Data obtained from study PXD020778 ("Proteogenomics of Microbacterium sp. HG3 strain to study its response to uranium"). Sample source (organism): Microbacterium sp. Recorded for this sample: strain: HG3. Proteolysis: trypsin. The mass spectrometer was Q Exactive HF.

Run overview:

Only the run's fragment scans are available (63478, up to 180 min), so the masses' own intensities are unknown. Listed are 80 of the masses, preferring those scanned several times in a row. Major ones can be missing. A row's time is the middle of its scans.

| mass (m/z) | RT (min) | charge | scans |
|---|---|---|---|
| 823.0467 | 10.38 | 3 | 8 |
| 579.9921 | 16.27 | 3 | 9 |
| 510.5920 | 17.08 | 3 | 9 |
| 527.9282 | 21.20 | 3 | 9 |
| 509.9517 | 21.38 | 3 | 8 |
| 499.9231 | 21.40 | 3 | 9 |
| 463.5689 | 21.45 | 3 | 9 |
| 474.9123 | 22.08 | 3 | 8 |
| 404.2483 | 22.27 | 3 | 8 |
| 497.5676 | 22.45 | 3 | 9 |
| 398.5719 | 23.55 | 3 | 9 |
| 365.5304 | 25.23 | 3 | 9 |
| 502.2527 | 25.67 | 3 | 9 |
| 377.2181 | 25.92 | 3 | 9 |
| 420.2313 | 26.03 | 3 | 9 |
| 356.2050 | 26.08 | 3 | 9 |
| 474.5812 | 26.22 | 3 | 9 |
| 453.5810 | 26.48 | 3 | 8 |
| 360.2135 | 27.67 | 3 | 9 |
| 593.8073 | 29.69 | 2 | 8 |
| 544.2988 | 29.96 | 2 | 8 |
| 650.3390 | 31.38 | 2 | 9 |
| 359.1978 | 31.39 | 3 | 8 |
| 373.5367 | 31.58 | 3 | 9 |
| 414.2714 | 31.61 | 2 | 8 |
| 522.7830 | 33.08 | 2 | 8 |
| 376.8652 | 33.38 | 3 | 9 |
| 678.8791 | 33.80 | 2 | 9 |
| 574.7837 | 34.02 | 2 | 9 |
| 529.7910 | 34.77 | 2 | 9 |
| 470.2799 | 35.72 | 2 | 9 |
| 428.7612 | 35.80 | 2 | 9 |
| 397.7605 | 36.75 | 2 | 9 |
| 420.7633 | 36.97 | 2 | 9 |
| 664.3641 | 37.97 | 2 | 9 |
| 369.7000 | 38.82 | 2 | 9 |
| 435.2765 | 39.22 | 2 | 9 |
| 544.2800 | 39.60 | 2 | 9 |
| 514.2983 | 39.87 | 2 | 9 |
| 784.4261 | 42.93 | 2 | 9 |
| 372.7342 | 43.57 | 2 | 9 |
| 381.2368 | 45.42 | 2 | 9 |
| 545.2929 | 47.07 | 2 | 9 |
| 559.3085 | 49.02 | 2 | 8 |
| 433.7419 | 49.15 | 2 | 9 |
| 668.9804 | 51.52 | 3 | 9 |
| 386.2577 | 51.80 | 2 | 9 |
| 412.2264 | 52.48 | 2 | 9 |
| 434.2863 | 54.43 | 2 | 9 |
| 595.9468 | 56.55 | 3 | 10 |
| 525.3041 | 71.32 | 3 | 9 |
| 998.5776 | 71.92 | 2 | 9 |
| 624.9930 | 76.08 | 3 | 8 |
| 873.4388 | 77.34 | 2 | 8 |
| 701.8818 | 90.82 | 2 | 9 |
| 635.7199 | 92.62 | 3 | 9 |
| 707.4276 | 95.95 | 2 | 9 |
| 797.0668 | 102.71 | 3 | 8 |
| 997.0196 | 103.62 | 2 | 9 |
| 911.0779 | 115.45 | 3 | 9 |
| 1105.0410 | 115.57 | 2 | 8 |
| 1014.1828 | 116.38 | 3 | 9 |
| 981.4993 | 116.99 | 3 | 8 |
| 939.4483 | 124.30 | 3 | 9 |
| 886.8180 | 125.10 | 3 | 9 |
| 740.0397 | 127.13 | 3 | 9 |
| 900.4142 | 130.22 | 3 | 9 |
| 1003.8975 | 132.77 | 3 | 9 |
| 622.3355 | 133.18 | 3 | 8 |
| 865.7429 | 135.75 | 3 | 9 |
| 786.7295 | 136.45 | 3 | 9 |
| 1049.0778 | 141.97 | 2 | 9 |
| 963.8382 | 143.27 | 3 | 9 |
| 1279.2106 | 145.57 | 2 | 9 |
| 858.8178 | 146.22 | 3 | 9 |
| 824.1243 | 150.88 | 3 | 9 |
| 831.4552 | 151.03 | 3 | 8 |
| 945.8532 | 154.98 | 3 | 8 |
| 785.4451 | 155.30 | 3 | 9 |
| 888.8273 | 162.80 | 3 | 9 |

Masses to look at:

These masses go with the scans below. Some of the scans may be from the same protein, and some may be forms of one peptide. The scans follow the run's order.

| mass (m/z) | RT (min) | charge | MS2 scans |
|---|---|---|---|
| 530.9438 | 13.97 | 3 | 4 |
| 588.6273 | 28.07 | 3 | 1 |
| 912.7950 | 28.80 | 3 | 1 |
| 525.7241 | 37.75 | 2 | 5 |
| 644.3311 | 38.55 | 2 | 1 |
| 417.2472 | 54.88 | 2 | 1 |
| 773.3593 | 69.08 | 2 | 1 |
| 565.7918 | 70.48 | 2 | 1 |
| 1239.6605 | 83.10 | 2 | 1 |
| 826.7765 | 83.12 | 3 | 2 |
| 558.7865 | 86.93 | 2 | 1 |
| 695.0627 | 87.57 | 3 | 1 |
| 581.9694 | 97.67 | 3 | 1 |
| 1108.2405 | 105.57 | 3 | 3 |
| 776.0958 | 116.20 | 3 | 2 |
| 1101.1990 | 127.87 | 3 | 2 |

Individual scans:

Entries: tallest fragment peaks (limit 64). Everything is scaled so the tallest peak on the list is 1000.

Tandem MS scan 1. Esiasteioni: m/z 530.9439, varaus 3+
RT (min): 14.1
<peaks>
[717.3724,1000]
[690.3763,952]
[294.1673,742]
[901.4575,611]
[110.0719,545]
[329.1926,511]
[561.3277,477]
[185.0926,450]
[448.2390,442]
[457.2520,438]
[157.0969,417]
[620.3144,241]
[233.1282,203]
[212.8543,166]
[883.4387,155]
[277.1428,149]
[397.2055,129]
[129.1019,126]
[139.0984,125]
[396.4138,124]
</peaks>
Candidate: RHPGLEPSPYQPGR (prob. 99%)
Source protein: Phosphatidylglycerol--prolipoprotein diacylglyceryl transferase (lgt, A0AAJ5VE84, Microbacterium maritypicum)
Annotation: 110.0719 (imm H); 157.0969 (int(PS-CO)); 185.0926 (int(PS)); 277.1428 (b2-NH3); 294.1673 (b2); 329.1926 (y3); 397.2055 (int(PGLE)); 448.2390 (b4); 457.2520 (y4); 561.3277 (b5); 620.3144 (y5); 690.3763 (b6); 717.3724 (y6); 883.4387 (y8-H2O); 901.4575 (y8)

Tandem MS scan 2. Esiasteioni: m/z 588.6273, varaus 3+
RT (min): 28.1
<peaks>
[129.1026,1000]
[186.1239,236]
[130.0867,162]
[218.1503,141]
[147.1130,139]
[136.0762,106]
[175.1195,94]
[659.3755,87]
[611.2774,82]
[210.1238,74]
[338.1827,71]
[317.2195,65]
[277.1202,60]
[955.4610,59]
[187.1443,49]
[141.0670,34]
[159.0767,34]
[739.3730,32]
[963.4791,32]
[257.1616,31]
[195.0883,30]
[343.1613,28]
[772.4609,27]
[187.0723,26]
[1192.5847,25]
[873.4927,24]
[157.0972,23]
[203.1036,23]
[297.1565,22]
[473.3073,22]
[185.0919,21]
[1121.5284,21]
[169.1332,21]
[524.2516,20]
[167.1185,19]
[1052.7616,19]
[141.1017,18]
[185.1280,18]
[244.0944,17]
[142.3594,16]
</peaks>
Candidate: AGKFELYTDKSGEYR (prob. 99%)
Source protein: UPF0339 protein (F6W70_13280, A0A4Y4BAU2, Microbacterium maritypicum)
Annotation: 136.0762 (imm Y); 175.1195 (y1); 257.1616 (b3); 338.1827 (y2); 524.2516 (y4); 611.2774 (y5); 739.3730 (y6); 955.4610 (y8)

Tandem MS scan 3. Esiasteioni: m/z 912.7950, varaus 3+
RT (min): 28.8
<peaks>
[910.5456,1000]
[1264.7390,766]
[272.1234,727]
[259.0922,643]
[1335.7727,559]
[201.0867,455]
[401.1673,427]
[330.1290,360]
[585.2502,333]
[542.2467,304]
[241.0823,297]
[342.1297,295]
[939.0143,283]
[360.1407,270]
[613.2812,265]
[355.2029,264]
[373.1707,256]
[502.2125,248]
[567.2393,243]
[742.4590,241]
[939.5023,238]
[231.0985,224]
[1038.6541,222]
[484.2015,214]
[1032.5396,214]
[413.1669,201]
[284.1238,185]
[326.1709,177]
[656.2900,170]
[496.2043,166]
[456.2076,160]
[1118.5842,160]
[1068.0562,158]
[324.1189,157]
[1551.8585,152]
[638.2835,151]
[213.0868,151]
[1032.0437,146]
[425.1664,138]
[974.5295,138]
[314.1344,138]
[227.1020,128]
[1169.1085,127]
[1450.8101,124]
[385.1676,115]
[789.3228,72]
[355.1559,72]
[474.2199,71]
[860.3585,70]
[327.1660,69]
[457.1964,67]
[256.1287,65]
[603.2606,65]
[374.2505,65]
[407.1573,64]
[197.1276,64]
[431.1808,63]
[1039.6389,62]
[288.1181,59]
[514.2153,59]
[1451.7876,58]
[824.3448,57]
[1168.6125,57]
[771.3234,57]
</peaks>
Candidate: AAEETTADAPVETDAPEKPAPLSAAKR (prob. 98%)
Annotation: 197.1276 (int(PV)); 201.0867 (int(AE)); 213.0868 (int(ET-H2O)); 227.1020 (int(PE)); 231.0985 (int(ET)); 241.0823 (int(EE-H2O)); 259.0922 (int(EE)); 272.1234 (b3); 284.1238 (int(DAP)); 288.1181 (int(TAD)); 326.1709 (int(PVE)); 330.1290 (int(AEE)); 342.1297 (int(EET-H2O)); 360.1407 (int(EET)); 373.1707 (a4); 374.2505 (y3); 401.1673 (b4); 413.1669 (int(DAPE)); 431.1808 (int(AEET)); 474.2199 (a5); 484.2015 (b5-H2O); 502.2125 (b5); 542.2467 (int(PVETD)); 585.2502 (b6-H2O); 603.2606 (b6); 613.2812 (int(PVETDA)); 656.2900 (b7-H2O); 742.4590 (y7); 771.3234 (b8-H2O); 789.3228 (b8); 860.3585 (b9); 910.5456 (y9); 939.0143 (y18^2); 974.5295 (y19^2); 1032.0437 (y20^2); 1032.5396 (y20^2 13C); 1038.6541 (y10); 1168.6125 (y23^2); 1169.1085 (y23^2 13C); 1264.7390 (y12); 1335.7727 (y13); 1450.8101 (y14); 1551.8585 (y15)

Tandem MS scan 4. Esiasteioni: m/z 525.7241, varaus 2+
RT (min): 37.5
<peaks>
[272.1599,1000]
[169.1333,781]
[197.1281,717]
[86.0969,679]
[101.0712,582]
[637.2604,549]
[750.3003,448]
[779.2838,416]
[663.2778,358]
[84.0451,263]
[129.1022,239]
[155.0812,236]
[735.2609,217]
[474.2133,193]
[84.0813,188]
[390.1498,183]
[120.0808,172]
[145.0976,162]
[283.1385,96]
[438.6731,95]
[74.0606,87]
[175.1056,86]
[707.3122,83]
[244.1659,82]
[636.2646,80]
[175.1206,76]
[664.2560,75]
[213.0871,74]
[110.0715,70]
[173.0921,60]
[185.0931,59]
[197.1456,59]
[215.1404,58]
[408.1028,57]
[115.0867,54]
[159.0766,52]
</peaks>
Candidate: not identified

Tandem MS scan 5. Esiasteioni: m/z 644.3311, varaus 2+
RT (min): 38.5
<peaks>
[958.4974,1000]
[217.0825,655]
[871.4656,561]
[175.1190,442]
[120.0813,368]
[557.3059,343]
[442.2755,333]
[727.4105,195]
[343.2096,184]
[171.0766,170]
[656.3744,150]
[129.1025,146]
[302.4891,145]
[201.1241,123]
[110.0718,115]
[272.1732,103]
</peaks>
Candidate: TDLSGSAVDVAPR (prob. 99%)
Annotation: 175.1190 (y1); 201.1241 (int(LS)); 217.0825 (b2); 272.1732 (y2); 343.2096 (y3); 442.2755 (y4); 557.3059 (y5); 656.3744 (y6); 727.4105 (y7); 871.4656 (y9); 958.4974 (y10)

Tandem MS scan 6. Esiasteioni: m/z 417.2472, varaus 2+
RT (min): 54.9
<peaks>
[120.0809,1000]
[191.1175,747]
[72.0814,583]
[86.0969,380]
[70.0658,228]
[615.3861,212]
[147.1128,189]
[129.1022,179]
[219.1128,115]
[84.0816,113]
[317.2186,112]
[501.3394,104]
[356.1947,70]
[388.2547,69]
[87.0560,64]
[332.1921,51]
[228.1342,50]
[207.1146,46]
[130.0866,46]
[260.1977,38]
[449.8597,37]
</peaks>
Candidate: AFNLAGLK (prob. 99%)
Source protein: Aminotransferase class I/II-fold pyridoxal phosphate-dependent enzyme (NMQ05_08085, A0ACD4BAS5, Microbacterium maritypicum)
Annotation: 84.0816 (imm K-NH3); 86.0969 (imm L/I); 87.0560 (imm N); 120.0809 (imm F); 129.1022 (y1-H2O); 130.0866 (y1-NH3); 147.1128 (y1); 191.1175 (a2); 219.1128 (b2); 228.1342 (int(NL)); 260.1977 (y2); 317.2186 (y3); 356.1947 (int(NLAG)); 388.2547 (y4); 501.3394 (y5); 615.3861 (y6)

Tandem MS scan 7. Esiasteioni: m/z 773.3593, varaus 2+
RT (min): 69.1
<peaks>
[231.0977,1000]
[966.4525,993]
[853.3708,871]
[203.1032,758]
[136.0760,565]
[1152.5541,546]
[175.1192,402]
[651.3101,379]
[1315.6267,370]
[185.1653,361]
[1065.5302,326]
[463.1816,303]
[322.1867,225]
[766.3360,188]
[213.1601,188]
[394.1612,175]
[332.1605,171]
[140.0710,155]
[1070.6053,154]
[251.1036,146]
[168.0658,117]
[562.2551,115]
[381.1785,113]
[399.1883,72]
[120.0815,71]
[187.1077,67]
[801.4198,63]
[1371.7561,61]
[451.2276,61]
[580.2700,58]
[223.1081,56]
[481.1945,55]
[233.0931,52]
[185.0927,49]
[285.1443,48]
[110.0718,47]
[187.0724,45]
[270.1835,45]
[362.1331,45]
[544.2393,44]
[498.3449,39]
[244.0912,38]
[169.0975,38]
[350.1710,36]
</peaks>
Candidate: TEYSVISDAEEFR (prob. 99%)
Source protein: HRDC domain-containing protein (PWF71_07785, A0AAJ5VE20, Microbacterium maritypicum)
Annotation: 120.0815 (imm F); 136.0760 (imm Y); 169.0975 (int(SV-H2O)); 175.1192 (y1); 185.1653 (int(VI-CO)); 187.0724 (int(DA)); 187.1077 (int(SV)); 203.1032 (a2); 213.1601 (int(VI)); 223.1081 (int(YS-CO)); 231.0977 (b2); 233.0931 (int(YS-H2O)); 251.1036 (int(YS)); 322.1867 (y2); 332.1605 (int(YSV-H2O)); 350.1710 (int(YSV)); 394.1612 (b3); 451.2276 (y3); 463.1816 (b4-H2O); 481.1945 (b4); 562.2551 (b5-H2O); 580.2700 (b5); 651.3101 (y5); 766.3360 (y6); 853.3708 (y7); 966.4525 (b9); 1065.5302 (y9); 1152.5541 (y10); 1315.6267 (y11)

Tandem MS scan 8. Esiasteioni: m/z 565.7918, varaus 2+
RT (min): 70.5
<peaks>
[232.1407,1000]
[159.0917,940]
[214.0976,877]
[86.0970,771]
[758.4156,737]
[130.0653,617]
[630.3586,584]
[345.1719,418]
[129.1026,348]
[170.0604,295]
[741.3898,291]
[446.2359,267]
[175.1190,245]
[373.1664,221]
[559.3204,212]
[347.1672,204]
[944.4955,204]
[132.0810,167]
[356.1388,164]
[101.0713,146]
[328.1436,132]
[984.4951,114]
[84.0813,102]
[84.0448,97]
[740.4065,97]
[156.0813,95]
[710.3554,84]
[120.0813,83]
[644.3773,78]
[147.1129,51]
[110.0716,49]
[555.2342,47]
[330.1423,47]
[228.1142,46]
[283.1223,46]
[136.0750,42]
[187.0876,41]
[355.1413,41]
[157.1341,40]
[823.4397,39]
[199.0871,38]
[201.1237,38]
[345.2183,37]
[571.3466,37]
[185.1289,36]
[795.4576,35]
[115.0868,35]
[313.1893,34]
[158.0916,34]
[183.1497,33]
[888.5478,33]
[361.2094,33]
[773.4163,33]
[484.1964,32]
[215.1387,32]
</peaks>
Candidate: WWQAIVDGR (prob. 99%)
Source protein: HRDC domain-containing protein (PWF71_07785, A0AAJ5VE20, Microbacterium maritypicum)
Annotation: 84.0448 (imm Q-NH3); 86.0970 (imm L/I); 101.0713 (imm Q); 157.1341 (int(AI-CO)); 158.0916 (y1-NH3); 159.0917 (imm W); 175.1190 (y1); 185.1289 (int(AI)); 232.1407 (y2); 313.1893 (int(QAI)); 330.1423 (y3-NH3); 345.1719 (a2); 347.1672 (y3); 373.1664 (b2); 446.2359 (y4); 484.1964 (b3-NH3); 555.2342 (b4-NH3); 559.3204 (y5); 630.3586 (y6); 740.4065 (y7-H2O); 741.3898 (y7-NH3); 758.4156 (y7); 944.4955 (y8)

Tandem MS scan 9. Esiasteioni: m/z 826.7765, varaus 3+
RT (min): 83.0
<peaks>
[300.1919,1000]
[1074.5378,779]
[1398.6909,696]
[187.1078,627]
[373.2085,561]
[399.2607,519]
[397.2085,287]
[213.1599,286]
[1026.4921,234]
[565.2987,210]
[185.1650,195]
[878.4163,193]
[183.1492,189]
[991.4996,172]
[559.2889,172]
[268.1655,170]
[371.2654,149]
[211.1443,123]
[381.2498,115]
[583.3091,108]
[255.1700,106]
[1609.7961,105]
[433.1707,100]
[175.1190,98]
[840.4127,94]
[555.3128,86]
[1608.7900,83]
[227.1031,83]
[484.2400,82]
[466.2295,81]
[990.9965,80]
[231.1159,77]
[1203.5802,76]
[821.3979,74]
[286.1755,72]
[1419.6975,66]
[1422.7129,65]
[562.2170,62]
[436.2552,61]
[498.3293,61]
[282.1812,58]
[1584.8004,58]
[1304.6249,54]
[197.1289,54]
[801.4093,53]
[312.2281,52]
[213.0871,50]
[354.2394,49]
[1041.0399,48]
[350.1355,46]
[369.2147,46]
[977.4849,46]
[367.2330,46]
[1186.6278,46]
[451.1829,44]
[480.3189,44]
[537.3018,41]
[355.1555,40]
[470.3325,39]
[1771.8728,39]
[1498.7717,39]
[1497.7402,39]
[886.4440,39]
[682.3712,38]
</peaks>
Candidate: SVLVVPLGESVPDEQKEIWPEK (prob. 99%)
Annotation: 183.1492 (int(PL-CO)); 185.1650 (int(VL-CO)); 187.1078 (b2); 197.1289 (int(VP)); 211.1443 (int(PL)); 213.0871 (int(PD)); 213.1599 (int(VL)); 227.1031 (int(PE)); 268.1655 (int(PLG)); 282.1812 (b3-H2O); 300.1919 (b3); 312.2281 (int(VLV)); 367.2330 (int(VPLG)); 371.2654 (a4); 373.2085 (y3); 381.2498 (b4-H2O); 397.2085 (int(PLGE)); 399.2607 (b4); 470.3325 (a5); 480.3189 (b5-H2O); 484.2400 (int(PLGES)); 498.3293 (b5); 559.2889 (y4); 583.3091 (int(PLGESV)); 801.4093 (y6); 990.9965 (y17^2); 991.4996 (y17^2 13C); 1398.6909 (y11); 1584.8004 (y13)

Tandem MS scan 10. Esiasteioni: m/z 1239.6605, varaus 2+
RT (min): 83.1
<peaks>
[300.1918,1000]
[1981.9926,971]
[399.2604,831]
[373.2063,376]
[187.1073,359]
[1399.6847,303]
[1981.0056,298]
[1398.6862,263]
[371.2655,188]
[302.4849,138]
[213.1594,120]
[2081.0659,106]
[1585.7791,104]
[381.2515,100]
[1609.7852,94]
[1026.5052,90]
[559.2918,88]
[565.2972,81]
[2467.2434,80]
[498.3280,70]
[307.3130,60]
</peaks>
The same neutral mass as scan 9, at another charge and at about the same time. Recurring here: that scan's b2, b3, b4, b5, y3, y4 and y11.
Candidate: SVLVVPLGESVPDEQKEIWPEK (prob. 90%)
Annotation: 187.1073 (b2); 213.1594 (int(VL)); 300.1918 (b3); 371.2655 (a4); 373.2063 (y3); 381.2515 (b4-H2O); 399.2604 (b4); 498.3280 (b5); 559.2918 (y4); 1398.6862 (y11); 1399.6847 (y11 13C); 1981.0056 (y17)

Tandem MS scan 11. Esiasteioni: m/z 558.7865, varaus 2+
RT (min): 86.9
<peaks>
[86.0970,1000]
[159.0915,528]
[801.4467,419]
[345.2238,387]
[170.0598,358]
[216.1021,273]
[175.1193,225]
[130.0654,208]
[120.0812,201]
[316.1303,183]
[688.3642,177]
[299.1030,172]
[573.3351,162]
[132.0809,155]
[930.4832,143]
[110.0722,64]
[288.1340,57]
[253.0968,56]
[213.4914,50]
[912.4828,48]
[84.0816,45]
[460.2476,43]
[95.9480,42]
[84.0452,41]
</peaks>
Candidate: WELDLDGIR (prob. 99%)
Source protein: Aminotransferase class I/II-fold pyridoxal phosphate-dependent enzyme (NMQ05_08085, A0ACD4BAS5, Microbacterium maritypicum)
Annotation: 84.0452 (imm E-H2O); 86.0970 (imm L/I); 159.0915 (imm W); 175.1193 (y1); 288.1340 (a2); 316.1303 (b2); 345.2238 (y3); 460.2476 (y4); 573.3351 (y5); 688.3642 (y6); 801.4467 (y7); 912.4828 (y8-H2O); 930.4832 (y8)

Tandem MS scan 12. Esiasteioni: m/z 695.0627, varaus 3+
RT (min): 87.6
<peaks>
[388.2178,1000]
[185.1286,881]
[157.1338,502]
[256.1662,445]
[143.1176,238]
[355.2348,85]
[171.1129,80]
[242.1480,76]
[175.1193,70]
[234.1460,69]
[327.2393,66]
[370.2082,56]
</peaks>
Candidate: LAAVIEDVRGTLSAVSIPGSK (prob. 90%)
Annotation: 143.1176 (int(AV-CO)); 157.1338 (a2); 171.1129 (int(AV)); 185.1286 (b2); 234.1460 (y2); 242.1480 (y5-H2O^2); 256.1662 (b3); 327.2393 (a4); 355.2348 (b4); 370.2082 (y4-H2O); 388.2178 (y4)

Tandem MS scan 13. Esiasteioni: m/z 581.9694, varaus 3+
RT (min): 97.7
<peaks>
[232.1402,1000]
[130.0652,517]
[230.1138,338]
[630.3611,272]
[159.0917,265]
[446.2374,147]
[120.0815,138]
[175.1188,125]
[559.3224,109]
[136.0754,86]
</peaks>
Against scan 8, the neutral mass is about 613.32 Da heavier. Shared peaks include that scan's y1, y2, y4, y5 and y6.
Candidate: TQLDRWWQAIVDGR (prob. 90%)
Source protein: HRDC domain-containing protein (PWF71_07785, A0AAJ5VE20, Microbacterium maritypicum)
Annotation: 159.0917 (imm W); 175.1188 (y1); 230.1138 (b2); 232.1402 (y2); 446.2374 (y4); 559.3224 (y5); 630.3611 (y6)

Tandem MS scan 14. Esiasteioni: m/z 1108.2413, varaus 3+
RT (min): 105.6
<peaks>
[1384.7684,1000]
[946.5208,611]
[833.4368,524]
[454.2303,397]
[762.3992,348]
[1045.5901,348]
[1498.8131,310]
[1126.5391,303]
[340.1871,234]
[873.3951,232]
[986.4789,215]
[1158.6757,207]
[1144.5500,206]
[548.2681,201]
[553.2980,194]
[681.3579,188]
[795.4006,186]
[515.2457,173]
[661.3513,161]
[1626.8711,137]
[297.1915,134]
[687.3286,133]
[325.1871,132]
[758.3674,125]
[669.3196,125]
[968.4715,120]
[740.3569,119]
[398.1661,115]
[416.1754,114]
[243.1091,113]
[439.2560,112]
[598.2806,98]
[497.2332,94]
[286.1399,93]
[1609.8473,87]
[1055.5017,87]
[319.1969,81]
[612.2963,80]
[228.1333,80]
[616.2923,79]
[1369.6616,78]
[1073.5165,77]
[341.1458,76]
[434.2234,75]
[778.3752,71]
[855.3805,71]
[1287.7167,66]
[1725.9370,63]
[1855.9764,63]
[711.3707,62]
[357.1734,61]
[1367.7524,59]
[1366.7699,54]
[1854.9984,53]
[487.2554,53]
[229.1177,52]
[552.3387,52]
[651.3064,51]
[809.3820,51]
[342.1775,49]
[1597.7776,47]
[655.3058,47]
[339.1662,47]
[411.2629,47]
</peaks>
Candidate: TGAGEVTAADISAPAGVEVQNPELVIATLNDTAK (prob. 99%)
Annotation: 228.1333 (int(VQ)); 229.1177 (int(EV)); 243.1091 (int(QN)); 286.1399 (int(GEV)); 319.1969 (y3); 325.1871 (int(PAGV)); 340.1871 (int(PEL)); 341.1458 (int(NPE)); 342.1775 (int(VQN)); 398.1661 (b5-H2O); 416.1754 (b5); 434.2234 (y4); 439.2560 (int(PELV)); 454.2303 (int(NPEL)); 497.2332 (b6-H2O); 515.2457 (b6); 548.2681 (y5); 552.3387 (int(PELVI)); 553.2980 (int(PAGVEV)); 598.2806 (b7-H2O); 616.2923 (b7); 661.3513 (y6); 669.3196 (b8-H2O); 687.3286 (b8); 740.3569 (b9-H2O); 758.3674 (b9); 762.3992 (y7); 833.4368 (y8); 855.3805 (b10-H2O); 873.3951 (b10); 946.5208 (y9); 968.4715 (b11-H2O); 986.4789 (b11); 1045.5901 (y10); 1055.5017 (b12-H2O); 1073.5165 (b12); 1126.5391 (b13-H2O); 1144.5500 (b13); 1158.6757 (y11); 1287.7167 (y12); 1366.7699 (y13-H2O); 1367.7524 (y13-NH3); 1369.6616 (b16); 1384.7684 (y13); 1498.8131 (y14); 1597.7776 (b18); 1609.8473 (y15-NH3); 1626.8711 (y15); 1725.9370 (y16)

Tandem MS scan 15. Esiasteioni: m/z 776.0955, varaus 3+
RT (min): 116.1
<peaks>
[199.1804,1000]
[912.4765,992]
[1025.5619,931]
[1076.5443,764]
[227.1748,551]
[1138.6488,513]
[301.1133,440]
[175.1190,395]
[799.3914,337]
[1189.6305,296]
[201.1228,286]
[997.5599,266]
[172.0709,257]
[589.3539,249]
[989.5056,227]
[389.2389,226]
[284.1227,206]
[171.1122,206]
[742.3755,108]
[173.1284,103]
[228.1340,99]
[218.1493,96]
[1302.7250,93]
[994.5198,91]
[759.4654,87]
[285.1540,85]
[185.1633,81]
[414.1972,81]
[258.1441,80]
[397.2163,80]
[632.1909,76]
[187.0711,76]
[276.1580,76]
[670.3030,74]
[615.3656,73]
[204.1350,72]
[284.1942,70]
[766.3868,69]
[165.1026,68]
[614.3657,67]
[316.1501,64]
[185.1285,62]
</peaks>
Candidate: no reliable match
Some peaks fit a peptide that may have been co-isolated: VREELDGLILLSDDAVTVLEK (3+), giving 276.1580 (y2); 389.2389 (y3); 589.3539 (y5); 742.3755 (b6); 759.4654 (y7); 799.3914 (b7); 912.4765 (b8); 1025.5619 (b9); 1076.5443 (y10); 1138.6488 (b10); 1189.6305 (y11)

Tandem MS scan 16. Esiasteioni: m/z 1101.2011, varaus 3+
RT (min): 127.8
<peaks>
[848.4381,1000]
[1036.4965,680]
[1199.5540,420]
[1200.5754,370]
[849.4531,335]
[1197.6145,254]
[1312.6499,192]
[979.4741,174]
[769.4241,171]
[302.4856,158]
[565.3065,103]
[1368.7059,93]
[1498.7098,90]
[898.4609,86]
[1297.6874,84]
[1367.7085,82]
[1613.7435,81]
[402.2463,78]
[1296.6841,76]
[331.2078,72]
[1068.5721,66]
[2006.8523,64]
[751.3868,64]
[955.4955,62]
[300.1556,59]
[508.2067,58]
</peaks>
Candidate: GLRDDLVEGLEVAGTYDGELYGMPWYAGVR (prob. 99%)
Annotation: 300.1556 (int(EGL)); 331.2078 (y3); 402.2463 (y4); 565.3065 (y5); 751.3868 (y6); 769.4241 (b7); 848.4381 (y7); 898.4609 (b8); 955.4955 (b9); 979.4741 (y8); 1036.4965 (y9); 1068.5721 (b10); 1197.6145 (b11); 1199.5540 (y10); 1296.6841 (b12); 1297.6874 (b12 13C); 1312.6499 (y11); 1367.7085 (b13); 1368.7059 (b13 13C); 1498.7098 (y13); 1613.7435 (y14)

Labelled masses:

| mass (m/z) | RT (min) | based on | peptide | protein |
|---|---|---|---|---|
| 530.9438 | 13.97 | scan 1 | RHPGLEPSPYQPGR | lgt |
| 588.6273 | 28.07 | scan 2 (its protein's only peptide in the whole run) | AGKFELYTDKSGEYR | UPF0339 protein (A0A4Y4BAU2) (rests on one peptide) |
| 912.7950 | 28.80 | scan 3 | AAEETTADAPVETDAPEKPAPLSAAKR | - |
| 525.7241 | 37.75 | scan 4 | not assigned | - |
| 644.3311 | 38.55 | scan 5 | TDLSGSAVDVAPR | - |
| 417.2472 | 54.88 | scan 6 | AFNLAGLK | Aminotransferase class I/II-fold pyridoxal phosphate-dependent enzyme (A0ACD4BAS5) |
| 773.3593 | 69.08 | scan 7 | TEYSVISDAEEFR | HRDC domain-containing protein (A0AAJ5VE20) |
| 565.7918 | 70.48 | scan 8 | WWQAIVDGR | HRDC domain-containing protein (A0AAJ5VE20) |
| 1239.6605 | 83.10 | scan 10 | SVLVVPLGESVPDEQKEIWPEK | - |
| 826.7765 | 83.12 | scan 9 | SVLVVPLGESVPDEQKEIWPEK | - |
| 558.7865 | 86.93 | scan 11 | WELDLDGIR | Aminotransferase class I/II-fold pyridoxal phosphate-dependent enzyme (A0ACD4BAS5) |
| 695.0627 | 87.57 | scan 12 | LAAVIEDVRGTLSAVSIPGSK | - |
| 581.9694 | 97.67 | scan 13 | TQLDRWWQAIVDGR | HRDC domain-containing protein (A0AAJ5VE20) |
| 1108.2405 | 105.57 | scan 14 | TGAGEVTAADISAPAGVEVQNPELVIATLNDTAK | - |
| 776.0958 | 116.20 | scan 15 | not assigned | - |
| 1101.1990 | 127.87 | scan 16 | GLRDDLVEGLEVAGTYDGELYGMPWYAGVR | - |

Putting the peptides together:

- Scans 6 and 11: 2 peptides of Aminotransferase class I/II-fold pyridoxal phosphate-dependent enzyme (NMQ05_08085, A0ACD4BAS5, Microbacterium maritypicum). These scans cover residues 143-151 and 232-239 of its 384 residues.
- Scans 7, 8 and 13: 3 peptides of HRDC domain-containing protein (PWF71_07785, A0AAJ5VE20, Microbacterium maritypicum). These scans cover residues 2-14 and 270-283 of its 397 residues.